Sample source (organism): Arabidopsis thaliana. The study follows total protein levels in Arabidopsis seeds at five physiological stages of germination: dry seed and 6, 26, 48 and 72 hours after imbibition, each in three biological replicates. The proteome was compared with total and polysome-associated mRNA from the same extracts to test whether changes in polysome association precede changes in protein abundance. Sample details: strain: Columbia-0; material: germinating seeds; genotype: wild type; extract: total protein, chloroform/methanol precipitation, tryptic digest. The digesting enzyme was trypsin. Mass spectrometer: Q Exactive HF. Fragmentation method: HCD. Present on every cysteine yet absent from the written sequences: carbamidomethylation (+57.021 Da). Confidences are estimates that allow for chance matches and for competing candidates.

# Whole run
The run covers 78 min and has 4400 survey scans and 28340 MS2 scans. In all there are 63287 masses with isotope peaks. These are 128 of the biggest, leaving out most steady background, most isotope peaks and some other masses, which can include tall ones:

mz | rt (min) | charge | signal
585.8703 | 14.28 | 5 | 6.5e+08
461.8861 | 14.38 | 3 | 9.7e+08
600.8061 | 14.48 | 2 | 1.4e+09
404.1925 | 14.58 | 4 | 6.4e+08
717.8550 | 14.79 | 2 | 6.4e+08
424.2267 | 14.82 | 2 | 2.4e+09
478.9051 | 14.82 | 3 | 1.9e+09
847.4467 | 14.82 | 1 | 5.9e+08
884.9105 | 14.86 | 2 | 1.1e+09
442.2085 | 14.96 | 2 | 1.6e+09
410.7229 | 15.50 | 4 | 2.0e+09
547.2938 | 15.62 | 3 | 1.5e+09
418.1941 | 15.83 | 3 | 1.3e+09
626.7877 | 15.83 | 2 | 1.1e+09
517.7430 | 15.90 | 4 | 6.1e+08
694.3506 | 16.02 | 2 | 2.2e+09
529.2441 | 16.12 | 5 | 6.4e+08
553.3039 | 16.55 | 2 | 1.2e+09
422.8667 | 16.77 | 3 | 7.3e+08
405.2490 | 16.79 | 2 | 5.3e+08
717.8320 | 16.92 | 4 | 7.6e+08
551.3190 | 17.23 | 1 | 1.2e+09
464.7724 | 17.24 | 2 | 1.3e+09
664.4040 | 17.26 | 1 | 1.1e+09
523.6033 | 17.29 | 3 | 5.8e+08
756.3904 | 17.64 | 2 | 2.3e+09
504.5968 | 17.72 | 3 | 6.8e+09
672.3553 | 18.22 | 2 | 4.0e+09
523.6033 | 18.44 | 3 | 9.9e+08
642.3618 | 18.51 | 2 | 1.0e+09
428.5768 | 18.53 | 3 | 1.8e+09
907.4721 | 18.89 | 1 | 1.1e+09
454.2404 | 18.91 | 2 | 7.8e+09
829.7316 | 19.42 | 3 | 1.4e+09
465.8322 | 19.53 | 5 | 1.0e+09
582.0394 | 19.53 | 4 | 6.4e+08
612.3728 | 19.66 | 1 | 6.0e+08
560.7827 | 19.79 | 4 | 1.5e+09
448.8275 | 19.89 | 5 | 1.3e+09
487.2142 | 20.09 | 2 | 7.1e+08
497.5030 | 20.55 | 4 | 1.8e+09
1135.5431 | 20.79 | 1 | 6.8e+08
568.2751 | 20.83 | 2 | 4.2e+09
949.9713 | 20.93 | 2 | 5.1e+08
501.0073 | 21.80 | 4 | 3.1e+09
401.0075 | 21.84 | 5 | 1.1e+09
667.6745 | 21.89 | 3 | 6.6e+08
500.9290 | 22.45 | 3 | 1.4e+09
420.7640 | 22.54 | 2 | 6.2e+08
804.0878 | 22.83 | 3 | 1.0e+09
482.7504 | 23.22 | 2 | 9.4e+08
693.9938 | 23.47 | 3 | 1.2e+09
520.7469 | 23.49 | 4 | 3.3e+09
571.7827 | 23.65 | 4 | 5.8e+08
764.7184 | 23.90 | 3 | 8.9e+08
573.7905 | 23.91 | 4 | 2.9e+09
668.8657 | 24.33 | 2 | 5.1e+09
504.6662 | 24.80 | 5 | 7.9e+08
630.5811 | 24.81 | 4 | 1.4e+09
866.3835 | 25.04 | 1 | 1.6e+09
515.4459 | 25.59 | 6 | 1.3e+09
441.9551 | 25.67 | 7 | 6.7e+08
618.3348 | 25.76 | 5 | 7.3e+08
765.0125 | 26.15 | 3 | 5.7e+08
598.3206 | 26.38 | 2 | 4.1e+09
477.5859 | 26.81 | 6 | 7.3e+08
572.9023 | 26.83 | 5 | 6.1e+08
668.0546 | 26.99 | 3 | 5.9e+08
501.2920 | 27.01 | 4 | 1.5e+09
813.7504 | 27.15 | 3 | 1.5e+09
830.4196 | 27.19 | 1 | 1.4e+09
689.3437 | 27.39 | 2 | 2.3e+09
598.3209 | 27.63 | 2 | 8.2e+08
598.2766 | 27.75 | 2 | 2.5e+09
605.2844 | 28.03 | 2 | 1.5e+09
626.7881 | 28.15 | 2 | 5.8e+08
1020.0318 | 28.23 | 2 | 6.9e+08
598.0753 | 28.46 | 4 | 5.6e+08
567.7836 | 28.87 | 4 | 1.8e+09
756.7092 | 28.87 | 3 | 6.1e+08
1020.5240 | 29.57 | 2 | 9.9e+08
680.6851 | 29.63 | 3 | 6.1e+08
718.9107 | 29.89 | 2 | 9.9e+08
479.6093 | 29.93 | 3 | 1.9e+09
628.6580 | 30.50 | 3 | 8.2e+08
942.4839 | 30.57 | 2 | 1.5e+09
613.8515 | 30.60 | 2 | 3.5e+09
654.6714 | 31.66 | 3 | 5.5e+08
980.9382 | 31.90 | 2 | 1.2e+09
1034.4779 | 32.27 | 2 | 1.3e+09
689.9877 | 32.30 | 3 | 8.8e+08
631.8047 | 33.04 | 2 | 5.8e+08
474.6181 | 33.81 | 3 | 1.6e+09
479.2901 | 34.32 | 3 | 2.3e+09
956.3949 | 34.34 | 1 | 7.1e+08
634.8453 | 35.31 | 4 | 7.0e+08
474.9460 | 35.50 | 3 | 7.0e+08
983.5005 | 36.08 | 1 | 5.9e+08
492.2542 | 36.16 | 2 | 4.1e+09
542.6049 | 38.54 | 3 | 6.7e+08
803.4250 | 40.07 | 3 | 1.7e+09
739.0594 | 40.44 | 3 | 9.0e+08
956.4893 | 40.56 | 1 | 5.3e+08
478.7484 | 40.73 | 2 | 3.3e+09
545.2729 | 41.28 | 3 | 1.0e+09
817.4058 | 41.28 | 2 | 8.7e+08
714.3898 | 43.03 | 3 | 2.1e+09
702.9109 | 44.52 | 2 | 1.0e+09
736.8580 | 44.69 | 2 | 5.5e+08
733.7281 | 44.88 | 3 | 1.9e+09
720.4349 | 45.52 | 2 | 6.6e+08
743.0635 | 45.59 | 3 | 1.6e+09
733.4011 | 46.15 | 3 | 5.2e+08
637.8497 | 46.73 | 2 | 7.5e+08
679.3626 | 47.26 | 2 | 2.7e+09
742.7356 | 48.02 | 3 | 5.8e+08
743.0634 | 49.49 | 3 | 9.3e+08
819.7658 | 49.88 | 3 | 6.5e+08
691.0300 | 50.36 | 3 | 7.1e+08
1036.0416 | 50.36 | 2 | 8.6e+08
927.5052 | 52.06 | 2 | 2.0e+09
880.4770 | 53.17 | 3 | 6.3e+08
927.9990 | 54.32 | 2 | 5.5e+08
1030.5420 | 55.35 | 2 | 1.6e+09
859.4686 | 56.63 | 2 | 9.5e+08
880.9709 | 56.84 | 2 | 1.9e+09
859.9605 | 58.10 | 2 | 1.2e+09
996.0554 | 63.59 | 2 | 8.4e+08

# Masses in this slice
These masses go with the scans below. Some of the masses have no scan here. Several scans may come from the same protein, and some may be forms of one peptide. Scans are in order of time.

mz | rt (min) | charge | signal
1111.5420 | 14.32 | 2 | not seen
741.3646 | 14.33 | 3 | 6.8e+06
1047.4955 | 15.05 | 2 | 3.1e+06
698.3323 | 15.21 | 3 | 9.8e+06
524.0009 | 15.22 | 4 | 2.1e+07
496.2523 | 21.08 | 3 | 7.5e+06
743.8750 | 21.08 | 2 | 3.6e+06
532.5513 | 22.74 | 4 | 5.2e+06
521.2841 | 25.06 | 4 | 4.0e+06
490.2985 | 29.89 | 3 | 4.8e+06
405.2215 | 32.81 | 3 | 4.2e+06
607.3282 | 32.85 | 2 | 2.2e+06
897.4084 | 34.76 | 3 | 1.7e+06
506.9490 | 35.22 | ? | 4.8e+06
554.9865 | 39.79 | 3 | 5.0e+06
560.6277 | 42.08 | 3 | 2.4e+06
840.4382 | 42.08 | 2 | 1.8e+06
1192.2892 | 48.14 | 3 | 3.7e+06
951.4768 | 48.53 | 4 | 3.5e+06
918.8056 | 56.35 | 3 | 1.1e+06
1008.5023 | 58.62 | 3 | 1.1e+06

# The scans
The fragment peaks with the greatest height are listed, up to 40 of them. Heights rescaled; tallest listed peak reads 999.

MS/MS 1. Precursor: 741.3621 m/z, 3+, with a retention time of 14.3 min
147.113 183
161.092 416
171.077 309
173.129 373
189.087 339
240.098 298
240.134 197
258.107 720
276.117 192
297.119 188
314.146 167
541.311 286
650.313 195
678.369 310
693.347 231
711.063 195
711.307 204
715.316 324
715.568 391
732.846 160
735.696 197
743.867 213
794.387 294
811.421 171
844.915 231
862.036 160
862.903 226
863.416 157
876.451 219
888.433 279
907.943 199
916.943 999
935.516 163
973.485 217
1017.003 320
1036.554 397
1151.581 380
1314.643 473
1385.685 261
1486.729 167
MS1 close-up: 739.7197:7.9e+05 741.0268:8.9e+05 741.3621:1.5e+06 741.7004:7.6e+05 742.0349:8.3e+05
Best hit: TSSLGSTTTAYDTGTVHHEKK selected as M+1 (0.99)
Source protein: Dehydrin Xero 1 (XERO1, P25863)
Matched peaks: {"916.943": "y17^2", "258.107": "b3-18", "1314.643": "y11", "161.092": "a2", "1036.554": "y9", "1151.581": "y10", "189.087": "b2", "1017.003": "y19^2", "678.369": "y5", "171.077": "b2-18", "794.387": "y14^2", "541.311": "y4", "888.433": "y16^2", "1385.685": "y12", "693.347": "y12^2", "844.915": "y15^2", "973.485": "y18^2", "743.867": "y13^2", "907.943": "y17-18^2", "276.117": "b3", "147.113": "y1", "1486.729": "y13"}

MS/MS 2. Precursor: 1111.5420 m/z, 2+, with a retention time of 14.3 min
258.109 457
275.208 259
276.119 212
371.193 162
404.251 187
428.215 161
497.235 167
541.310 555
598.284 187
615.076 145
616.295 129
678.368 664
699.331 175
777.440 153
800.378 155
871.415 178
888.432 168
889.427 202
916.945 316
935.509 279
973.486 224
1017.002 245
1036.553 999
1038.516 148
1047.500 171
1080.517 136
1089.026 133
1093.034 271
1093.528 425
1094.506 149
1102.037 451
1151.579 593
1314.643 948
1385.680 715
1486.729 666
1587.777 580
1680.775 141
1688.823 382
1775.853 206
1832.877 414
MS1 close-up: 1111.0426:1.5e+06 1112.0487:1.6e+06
Best hit: TSSLGSTTTAYDTGTVHHEKK selected as M+1 (0.99)
Source protein: Dehydrin Xero 1 (XERO1, P25863)
Matched peaks: {"1036.553": "y9", "1314.643": "y11", "1385.680": "y12", "1486.729": "y13", "678.368": "y5", "1151.579": "y10", "1587.777": "y14", "541.310": "y4", "258.109": "b3-18", "1102.037": "precursor-18^2", "1832.877": "y17", "1688.823": "y15", "916.945": "y17^2", "935.509": "y8", "275.208": "y2", "1017.002": "y19^2", "973.486": "y18^2", "276.119": "b3", "1775.853": "y16", "889.427": "b10-18", "404.251": "y3", "888.432": "y16^2", "371.193": "b4-18", "428.215": "b5-18", "777.440": "y6", "1680.775": "b17", "616.295": "b7-18"}

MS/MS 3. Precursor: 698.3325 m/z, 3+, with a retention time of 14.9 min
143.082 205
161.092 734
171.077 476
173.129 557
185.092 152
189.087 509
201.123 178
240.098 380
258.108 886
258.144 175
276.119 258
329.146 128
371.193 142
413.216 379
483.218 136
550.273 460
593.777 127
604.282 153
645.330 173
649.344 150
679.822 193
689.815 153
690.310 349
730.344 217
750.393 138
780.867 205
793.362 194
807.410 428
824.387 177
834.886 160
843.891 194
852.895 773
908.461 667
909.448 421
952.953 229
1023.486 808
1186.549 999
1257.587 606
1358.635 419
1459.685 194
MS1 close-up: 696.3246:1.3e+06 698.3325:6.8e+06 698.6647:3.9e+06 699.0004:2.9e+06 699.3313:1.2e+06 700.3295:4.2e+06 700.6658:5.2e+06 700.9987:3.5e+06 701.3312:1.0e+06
Best hit: TSSLGSTTTAYDTGTVHHEK (0.99)
Source protein: Dehydrin Xero 1 (XERO1, P25863)
Matched peaks: {"1186.549": "y10", "258.108": "b3-18", "1023.486": "y9", "852.895": "y16^2", "161.092": "a2", "908.461": "y8", "1257.587": "y11", "173.129": "int. SL-28", "189.087": "b2", "171.077": "b2-18", "550.273": "y4", "807.410": "y7", "1358.635": "y12", "413.216": "y3", "276.119": "b3", "952.953": "y18^2", "730.344": "y13^2", "780.867": "y14^2", "1459.685": "y13", "843.891": "y16-18^2", "679.822": "y12^2", "201.123": "int. SL", "824.387": "y15^2", "258.144": "y2-18", "649.344": "y5", "371.193": "b4-18", "750.393": "y6", "593.777": "y10^2"}

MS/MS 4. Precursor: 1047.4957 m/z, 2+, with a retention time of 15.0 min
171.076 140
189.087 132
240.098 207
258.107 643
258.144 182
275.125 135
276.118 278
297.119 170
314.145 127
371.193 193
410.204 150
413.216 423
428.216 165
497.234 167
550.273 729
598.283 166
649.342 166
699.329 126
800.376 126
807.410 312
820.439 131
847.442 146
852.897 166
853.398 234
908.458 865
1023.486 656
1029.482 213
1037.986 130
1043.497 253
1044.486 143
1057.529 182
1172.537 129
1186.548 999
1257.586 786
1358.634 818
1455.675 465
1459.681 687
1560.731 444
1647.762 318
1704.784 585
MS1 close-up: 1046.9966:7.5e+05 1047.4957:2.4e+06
Best hit: TSSLGSTTTAYDTGTVHHEK selected as M+1 (0.99)
Source protein: Dehydrin Xero 1 (XERO1, P25863)
Matched peaks: {"1186.548": "y10", "908.458": "y8", "1358.634": "y12", "1257.586": "y11", "550.273": "y4", "1459.681": "y13", "1023.486": "y9", "258.107": "b3-18", "1704.784": "y16", "1560.731": "y14", "413.216": "y3", "1647.762": "y15", "807.410": "y7", "276.118": "b3", "853.398": "y16^2+i", "371.193": "b4-18", "258.144": "y2-18", "852.897": "y16^2", "649.342": "y5", "428.216": "b5-18", "171.076": "b2-18", "275.125": "int. HH", "189.087": "b2", "1037.986": "precursor-18^2"}

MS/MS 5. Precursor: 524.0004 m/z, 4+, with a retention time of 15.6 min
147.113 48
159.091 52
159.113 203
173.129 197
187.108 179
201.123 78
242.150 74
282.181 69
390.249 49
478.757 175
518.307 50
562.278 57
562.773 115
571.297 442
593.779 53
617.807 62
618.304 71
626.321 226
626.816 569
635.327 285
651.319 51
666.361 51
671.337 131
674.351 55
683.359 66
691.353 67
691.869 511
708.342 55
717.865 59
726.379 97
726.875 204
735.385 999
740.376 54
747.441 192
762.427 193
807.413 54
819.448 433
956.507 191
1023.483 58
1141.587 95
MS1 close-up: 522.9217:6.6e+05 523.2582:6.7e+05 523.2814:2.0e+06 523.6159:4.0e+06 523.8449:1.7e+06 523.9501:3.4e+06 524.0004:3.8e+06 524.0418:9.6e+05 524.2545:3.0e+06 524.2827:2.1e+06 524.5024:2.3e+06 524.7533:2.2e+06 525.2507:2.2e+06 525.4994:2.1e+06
Same neutral mass as scan 3, in a different charge state. The peaks in common include that scan's y7, y9 and y10^2.
Best hit: TSSLGSTTTAYDTGTVHHEK (0.60)
Source protein: Dehydrin Xero 1 (XERO1, P25863), if the peptide is right
Matched peaks: {"1023.483": "y9", "807.413": "y7", "593.779": "y10^2", "147.113": "y1"}

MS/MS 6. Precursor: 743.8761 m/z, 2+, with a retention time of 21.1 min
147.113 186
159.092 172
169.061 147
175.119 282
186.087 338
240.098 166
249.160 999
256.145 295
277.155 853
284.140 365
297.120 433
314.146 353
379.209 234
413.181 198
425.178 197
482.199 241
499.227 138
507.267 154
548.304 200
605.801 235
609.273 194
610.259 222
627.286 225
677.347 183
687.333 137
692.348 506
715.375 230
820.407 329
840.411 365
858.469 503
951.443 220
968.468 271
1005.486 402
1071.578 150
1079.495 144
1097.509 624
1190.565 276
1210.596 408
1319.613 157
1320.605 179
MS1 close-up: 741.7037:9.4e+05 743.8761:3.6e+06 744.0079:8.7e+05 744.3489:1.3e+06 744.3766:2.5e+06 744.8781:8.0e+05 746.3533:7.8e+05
Best hit: LYIEQYEKDASK (0.99)
Source protein: Probable phosphoglucomutase, cytoplasmic 2 (At1g70730, Q9SGC1) (or a close relative)
Matched peaks: {"249.160": "a2", "277.155": "b2", "1097.509": "y9", "1210.596": "y10", "840.411": "y7", "968.468": "y8", "605.801": "y10^2", "951.443": "y8-17", "548.304": "y5", "147.113": "y1", "677.347": "y6", "1079.495": "y9-18", "687.333": "y11^2"}
Probable co-eluting peptide: QGQQGQPWEGQGQQGQQGFR (3+), giving y1 175.119, b2 186.087, b3 314.146, y3 379.209, b5 499.227, y4 507.267, b6 627.286, y6 692.348, y7 820.407, y9 1005.486, y11 1190.565, y12 1319.613

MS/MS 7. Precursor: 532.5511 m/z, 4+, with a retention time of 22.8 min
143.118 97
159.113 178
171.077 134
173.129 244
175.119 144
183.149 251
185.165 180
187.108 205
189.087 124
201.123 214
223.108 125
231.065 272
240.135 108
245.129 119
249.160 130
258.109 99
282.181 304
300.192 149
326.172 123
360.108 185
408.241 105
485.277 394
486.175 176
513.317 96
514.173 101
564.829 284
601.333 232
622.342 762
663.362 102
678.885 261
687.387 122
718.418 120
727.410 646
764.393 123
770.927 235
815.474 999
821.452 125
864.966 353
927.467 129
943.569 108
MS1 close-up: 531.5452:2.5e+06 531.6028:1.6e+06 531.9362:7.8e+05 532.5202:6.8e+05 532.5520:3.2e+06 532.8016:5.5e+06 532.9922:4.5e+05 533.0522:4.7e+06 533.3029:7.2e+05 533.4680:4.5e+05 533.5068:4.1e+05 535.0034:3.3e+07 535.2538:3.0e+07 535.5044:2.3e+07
Best hit: VSLVSTSPIDGQKPGTSGLRK (0.99)
Source protein: Probable phosphoglucomutase, cytoplasmic 2 (At1g70730, Q9SGC1)
Matched peaks: {"815.474": "y8", "622.342": "y12^2", "727.410": "y14^2", "485.277": "y14^3", "864.966": "y17^2", "282.181": "b3-18", "564.829": "y11^2", "678.885": "y13^2", "173.129": "int. SL-28", "770.927": "y15^2", "201.123": "int. SL", "187.108": "b2", "159.113": "a2", "300.192": "b3", "171.077": "int. ST-18", "821.452": "y16^2", "189.087": "int. ST", "326.172": "int. PID", "718.418": "y7", "943.569": "y9", "408.241": "y8^2"}

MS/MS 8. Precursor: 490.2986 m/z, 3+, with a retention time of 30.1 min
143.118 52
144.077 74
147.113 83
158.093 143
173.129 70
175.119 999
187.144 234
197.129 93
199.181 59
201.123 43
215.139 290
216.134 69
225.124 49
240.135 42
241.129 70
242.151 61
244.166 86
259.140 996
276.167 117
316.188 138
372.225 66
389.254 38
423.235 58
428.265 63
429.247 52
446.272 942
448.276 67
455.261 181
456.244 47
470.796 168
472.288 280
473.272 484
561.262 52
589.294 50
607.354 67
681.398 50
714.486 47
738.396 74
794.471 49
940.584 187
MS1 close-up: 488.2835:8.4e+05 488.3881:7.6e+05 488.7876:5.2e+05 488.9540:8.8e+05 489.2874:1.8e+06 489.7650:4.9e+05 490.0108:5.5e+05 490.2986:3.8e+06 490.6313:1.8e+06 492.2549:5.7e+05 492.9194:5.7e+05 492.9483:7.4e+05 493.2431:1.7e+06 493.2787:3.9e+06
Best hit: LQSSLPEVNKIIK (0.65)
Source protein: Probable phosphoglucomutase, cytoplasmic 2 (At1g70730, Q9SGC1), if the peptide is right
Matched peaks: {"187.144": "y3^2", "940.584": "y8", "470.796": "y8^2", "147.113": "y1", "242.151": "b2", "225.124": "b2-17", "714.486": "y6"}

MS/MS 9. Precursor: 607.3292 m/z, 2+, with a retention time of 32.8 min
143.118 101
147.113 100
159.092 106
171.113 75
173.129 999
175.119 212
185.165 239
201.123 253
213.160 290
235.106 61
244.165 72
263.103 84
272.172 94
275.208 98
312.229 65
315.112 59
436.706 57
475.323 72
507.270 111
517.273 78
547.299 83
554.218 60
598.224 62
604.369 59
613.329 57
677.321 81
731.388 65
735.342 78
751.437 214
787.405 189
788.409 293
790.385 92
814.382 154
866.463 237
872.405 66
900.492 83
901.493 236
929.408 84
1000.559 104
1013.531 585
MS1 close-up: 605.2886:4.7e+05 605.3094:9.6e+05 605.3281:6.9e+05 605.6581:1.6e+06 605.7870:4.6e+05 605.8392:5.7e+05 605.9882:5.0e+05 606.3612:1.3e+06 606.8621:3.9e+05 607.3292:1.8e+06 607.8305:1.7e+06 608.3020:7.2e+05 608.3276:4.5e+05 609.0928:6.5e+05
Best hit: SIFDFESIKK (0.99)
Source protein: Probable phosphoglucomutase, cytoplasmic 2 (At1g70730, Q9SGC1)
Matched peaks: {"173.129": "a2", "1013.531": "y8", "201.123": "b2", "866.463": "y7", "751.437": "y6", "507.270": "y8^2", "147.113": "y1", "275.208": "y2", "263.103": "int. FD", "475.323": "y4", "235.106": "int. FD-28", "604.369": "y5"}

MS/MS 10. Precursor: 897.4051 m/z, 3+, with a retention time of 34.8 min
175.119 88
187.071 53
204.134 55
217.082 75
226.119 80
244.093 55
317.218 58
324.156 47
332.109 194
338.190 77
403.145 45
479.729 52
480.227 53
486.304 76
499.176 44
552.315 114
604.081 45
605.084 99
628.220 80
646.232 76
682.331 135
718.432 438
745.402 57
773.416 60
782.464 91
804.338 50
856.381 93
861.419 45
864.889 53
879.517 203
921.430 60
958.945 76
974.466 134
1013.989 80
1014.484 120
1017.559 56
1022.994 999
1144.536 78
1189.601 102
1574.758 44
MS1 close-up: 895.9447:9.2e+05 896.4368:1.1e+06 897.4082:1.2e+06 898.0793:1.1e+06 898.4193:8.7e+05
Best hit: TDDAGGEPPEFGAAADGDADRNMILGK (0.90)
Source protein: Probable phosphoglucomutase, cytoplasmic 2 (At1g70730, Q9SGC1)
Matched peaks: {"1022.994": "y20^2", "332.109": "b3", "974.466": "y19^2", "1014.484": "y20-17^2", "1189.601": "y11", "628.220": "b7-18", "1013.989": "y20-18^2", "1144.536": "y23^2", "646.232": "b7", "217.082": "b2", "317.218": "y3", "1017.559": "y9", "244.093": "int. DAG", "204.134": "y2", "187.071": "int. DA", "324.156": "int. EPP", "861.419": "y17^2", "403.145": "b4", "1574.758": "y16", "499.176": "b6-18"}

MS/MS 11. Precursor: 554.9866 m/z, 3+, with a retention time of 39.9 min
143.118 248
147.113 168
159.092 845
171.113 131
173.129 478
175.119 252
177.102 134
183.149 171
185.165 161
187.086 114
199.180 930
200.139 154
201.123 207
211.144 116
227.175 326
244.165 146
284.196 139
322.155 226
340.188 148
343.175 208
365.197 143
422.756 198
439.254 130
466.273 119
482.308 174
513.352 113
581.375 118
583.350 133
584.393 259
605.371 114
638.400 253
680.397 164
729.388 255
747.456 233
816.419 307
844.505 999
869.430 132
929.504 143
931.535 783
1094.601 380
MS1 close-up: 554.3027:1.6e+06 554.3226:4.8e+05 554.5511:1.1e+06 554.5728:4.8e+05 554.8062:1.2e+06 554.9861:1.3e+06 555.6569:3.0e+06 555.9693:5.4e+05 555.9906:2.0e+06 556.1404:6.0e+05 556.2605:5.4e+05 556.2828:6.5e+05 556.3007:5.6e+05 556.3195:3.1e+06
Best hit: LLGVWYSPYAIRPK (0.99)
Source protein: Glutathione S-transferase U16 (GSTU16, Q9XIF8)
Matched peaks: {"844.505": "y7", "199.180": "a2", "159.092": "immonium W", "931.535": "y8", "1094.601": "y9", "227.175": "b2", "584.393": "y5", "143.118": "int. LG-28", "747.456": "y6", "343.175": "int. GVW", "422.756": "y7^2", "147.113": "y1", "244.165": "y2", "284.196": "b3", "171.113": "int. LG", "466.273": "y8^2", "513.352": "y4"}

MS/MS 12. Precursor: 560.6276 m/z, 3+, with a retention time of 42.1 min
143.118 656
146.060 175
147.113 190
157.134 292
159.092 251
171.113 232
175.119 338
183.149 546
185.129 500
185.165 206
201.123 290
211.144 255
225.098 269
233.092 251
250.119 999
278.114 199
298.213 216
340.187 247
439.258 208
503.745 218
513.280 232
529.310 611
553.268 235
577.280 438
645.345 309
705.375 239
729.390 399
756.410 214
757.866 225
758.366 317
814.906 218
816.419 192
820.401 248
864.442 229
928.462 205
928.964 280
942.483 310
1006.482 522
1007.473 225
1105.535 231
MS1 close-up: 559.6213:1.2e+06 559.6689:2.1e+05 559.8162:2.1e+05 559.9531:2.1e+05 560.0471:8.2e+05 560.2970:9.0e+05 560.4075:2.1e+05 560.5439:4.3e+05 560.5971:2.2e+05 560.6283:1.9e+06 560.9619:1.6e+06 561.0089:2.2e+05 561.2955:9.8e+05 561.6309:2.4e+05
Best hit: NYLAIVWDKPWM(ox)K (0.98)
Source protein: Cysteine proteinase inhibitor 5 (CYS5, Q41916)
Matched peaks: {"250.119": "a2", "1006.482": "y7", "577.280": "y4", "942.483": "y7-64", "645.345": "y10^2", "159.092": "immonium W", "820.401": "y6", "705.375": "y5", "513.280": "y4-64", "503.745": "y7^2", "298.213": "int. LAI", "278.114": "b2", "147.113": "y1"}

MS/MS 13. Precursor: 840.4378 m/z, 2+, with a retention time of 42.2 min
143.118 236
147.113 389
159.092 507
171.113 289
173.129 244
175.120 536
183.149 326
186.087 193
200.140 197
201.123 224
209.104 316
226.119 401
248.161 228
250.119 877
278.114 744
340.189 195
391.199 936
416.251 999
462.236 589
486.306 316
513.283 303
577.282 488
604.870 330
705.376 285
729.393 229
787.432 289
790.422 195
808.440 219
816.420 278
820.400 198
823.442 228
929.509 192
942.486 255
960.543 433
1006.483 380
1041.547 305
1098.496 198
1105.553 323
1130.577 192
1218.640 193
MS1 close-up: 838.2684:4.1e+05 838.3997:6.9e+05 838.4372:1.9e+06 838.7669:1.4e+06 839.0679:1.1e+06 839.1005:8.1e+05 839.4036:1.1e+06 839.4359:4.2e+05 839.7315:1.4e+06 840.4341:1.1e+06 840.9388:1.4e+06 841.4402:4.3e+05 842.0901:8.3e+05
The same neutral mass as scan 12, in a different charge state and at about the same time. Recurring here: scan 12's b2, y1, y4, y5, y6 and y7.
Best hit: NYLAIVWDKPWM(ox)K (0.98)
Source protein: Cysteine proteinase inhibitor 5 (CYS5, Q41916)
Matched peaks: {"391.199": "b3", "250.119": "a2", "278.114": "b2", "462.236": "b4", "159.092": "immonium W", "577.282": "y4", "147.113": "y1", "1006.483": "y7", "1105.553": "y8", "1041.547": "y8-64", "513.283": "y4-64", "705.376": "y5", "942.486": "y7-64", "808.440": "precursor-64^2", "820.400": "y6", "1218.640": "y9"}

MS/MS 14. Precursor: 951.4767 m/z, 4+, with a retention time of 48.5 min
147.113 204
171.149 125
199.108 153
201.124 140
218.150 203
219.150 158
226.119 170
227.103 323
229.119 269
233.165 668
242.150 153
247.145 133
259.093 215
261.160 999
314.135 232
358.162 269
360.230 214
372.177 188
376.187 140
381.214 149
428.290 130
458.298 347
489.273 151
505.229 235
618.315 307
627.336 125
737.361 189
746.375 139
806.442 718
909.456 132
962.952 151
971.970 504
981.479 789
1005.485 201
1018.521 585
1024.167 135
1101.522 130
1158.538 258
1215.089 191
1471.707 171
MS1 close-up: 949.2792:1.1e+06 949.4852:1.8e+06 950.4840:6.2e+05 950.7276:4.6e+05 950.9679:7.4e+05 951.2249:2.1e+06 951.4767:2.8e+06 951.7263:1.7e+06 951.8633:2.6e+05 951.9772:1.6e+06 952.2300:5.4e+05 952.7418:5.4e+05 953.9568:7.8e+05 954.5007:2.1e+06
Best hit: IFVEELGAPESSLLNCVPKEDFGGGHPDPNLTYAK selected as M+2 (0.90)
Source protein: Probable phosphoglucomutase, cytoplasmic 2 (At1g70730, Q9SGC1)
Matched peaks: {"261.160": "b2", "981.479": "y27^3", "806.442": "y7", "233.165": "a2", "1018.521": "y9", "971.970": "y18^2", "227.103": "int. PE", "618.315": "b5", "358.162": "int. VEE", "229.119": "int. VE", "1158.538": "y21^2", "505.229": "int. FVEE", "314.135": "int. PES", "259.093": "int. EE", "360.230": "b3", "147.113": "y1", "218.150": "y2", "1215.089": "y22^2", "737.361": "y14^2", "372.177": "int. EEL", "1471.707": "y27^2", "226.119": "int. GAP", "219.150": "int. FV-28", "242.150": "int. LGA", "199.108": "int. PE-28", "489.273": "b4", "381.214": "y3", "201.124": "y2-17", "376.187": "int. FVE", "1024.167": "y29^3", "247.145": "int. FV", "1101.522": "y20^2", "627.336": "int. PESSLL"}

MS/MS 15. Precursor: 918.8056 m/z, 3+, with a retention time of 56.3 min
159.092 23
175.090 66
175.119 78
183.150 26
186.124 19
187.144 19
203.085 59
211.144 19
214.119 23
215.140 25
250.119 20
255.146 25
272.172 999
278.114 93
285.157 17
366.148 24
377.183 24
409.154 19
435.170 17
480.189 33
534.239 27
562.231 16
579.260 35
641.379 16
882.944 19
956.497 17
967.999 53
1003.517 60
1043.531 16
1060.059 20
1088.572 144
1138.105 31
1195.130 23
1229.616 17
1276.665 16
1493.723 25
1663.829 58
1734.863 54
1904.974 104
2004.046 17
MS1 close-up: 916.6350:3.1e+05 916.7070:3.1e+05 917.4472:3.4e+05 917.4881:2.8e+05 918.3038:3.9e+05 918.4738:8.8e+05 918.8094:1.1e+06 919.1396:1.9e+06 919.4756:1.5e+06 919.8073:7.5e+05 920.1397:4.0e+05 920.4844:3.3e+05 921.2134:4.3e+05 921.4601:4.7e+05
Best hit: AMYNVGLAGLTYWSPNVNIFRDPR (0.90)
Source protein: Beta-D-xylosidase 4 (BXL4, Q9FLG1)
Matched peaks: {"272.172": "y2", "1088.572": "y19^2", "278.114": "int. YN", "175.119": "y1", "175.090": "a2", "1003.517": "y17^2", "203.085": "b2", "1663.829": "y13", "967.999": "y16^2", "579.260": "b5", "480.189": "b4", "1138.105": "y20^2", "534.239": "int. YWSP", "215.140": "int. LT", "255.146": "y2-17", "377.183": "int. YNV", "366.148": "b3", "159.092": "immonium W", "1195.130": "y21^2", "214.119": "int. NV", "250.119": "int. YN-28", "1060.059": "y18^2", "409.154": "int. MYN", "186.124": "int. NV-28", "187.144": "int. LT-28", "882.944": "y14^2", "562.231": "b5-17", "1276.665": "y22^2"}

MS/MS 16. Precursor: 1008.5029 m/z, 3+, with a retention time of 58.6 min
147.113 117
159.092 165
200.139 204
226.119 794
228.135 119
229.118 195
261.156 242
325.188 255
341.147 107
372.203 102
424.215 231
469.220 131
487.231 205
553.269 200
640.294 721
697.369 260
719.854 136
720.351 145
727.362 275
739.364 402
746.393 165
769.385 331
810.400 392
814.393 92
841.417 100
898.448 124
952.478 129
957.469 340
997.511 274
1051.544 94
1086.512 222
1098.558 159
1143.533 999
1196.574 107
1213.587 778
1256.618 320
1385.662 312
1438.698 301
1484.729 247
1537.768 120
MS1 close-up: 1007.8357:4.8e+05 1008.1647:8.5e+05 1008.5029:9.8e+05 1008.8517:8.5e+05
Best hit: VGGWSPISNVTDPQVVEIGEFAVSEYNK selected as M+2 (0.99)
Source protein: Cysteine proteinase inhibitor 5 (CYS5, Q41916)
Matched peaks: {"1143.533": "y10", "226.119": "int. PQ", "1213.587": "b12", "640.294": "y5", "739.364": "y6", "810.400": "y7", "957.469": "y8", "1256.618": "y11", "1385.662": "y12", "1438.698": "b14", "997.511": "b10", "697.369": "b7", "325.188": "int. PQV", "1484.729": "y13", "261.156": "y2", "1086.512": "y9", "487.231": "b5", "200.139": "int. QV-28", "229.118": "int. VE", "159.092": "immonium W", "1098.558": "b11", "469.220": "b5-18", "898.448": "b9", "1537.768": "b15", "228.135": "int. QV", "147.113": "y1", "341.147": "int. DPQ"}

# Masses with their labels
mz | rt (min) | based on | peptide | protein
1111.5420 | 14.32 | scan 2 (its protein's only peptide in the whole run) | TSSLGSTTTAYDTGTVHHEKK selected as M+1 | XERO1 (rests on one peptide)
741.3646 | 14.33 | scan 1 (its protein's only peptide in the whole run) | TSSLGSTTTAYDTGTVHHEKK selected as M+1 | XERO1 (rests on one peptide)
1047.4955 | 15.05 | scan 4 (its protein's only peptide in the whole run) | TSSLGSTTTAYDTGTVHHEK selected as M+1 | XERO1 (rests on one peptide)
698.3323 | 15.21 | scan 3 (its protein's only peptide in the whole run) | TSSLGSTTTAYDTGTVHHEK | XERO1 (rests on one peptide)
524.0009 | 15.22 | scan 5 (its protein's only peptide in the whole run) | TSSLGSTTTAYDTGTVHHEK (uncertain) | XERO1, if the peptide is right (rests on one peptide)
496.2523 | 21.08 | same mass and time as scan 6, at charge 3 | LYIEQYEKDASK | At1g70730 (or a close relative)
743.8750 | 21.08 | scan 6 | LYIEQYEKDASK | At1g70730 (or a close relative)
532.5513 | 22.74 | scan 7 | VSLVSTSPIDGQKPGTSGLRK | At1g70730
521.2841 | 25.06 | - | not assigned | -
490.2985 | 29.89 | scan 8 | LQSSLPEVNKIIK (uncertain) | At1g70730, if the peptide is right
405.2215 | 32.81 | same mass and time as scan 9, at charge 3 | SIFDFESIKK | At1g70730
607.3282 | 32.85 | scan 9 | SIFDFESIKK | At1g70730
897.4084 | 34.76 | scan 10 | TDDAGGEPPEFGAAADGDADRNMILGK | At1g70730
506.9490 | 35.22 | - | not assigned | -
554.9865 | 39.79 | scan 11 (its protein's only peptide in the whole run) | LLGVWYSPYAIRPK | GSTU16 (rests on one peptide)
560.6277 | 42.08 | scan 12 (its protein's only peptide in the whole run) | NYLAIVWDKPWM(ox)K | CYS5 (rests on one peptide)
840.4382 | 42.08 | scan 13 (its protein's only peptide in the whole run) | NYLAIVWDKPWM(ox)K | CYS5 (rests on one peptide)
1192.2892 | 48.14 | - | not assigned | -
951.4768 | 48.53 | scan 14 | IFVEELGAPESSLLNCVPKEDFGGGHPDPNLTYAK selected as M+2 | At1g70730
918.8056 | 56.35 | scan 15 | AMYNVGLAGLTYWSPNVNIFRDPR | BXL4
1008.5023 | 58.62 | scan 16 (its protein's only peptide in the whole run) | VGGWSPISNVTDPQVVEIGEFAVSEYNK selected as M+2 | CYS5 (rests on one peptide)

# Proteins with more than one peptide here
- Scans 1, 2, 3 and 4: 2 peptides of Dehydrin Xero 1 (XERO1, P25863). These scans cover residues 93-113 of its 128 residues. Scan 5 may belong here too.
- Scans 6, 7, 9, 10 and 14: 5 peptides of Probable phosphoglucomutase, cytoplasmic 2 (At1g70730, Q9SGC1). These scans cover residues 6-26, 207-216, 241-275, 286-312 and 539-550 of its 585 residues. 1 of the peptides could also come from a close relative. Scan 8 may belong here too.
- Scans 12, 13 and 16: 2 peptides of Cysteine proteinase inhibitor 5 (CYS5, Q41916). These scans cover residues 28-55 and 94-106 of its 122 residues.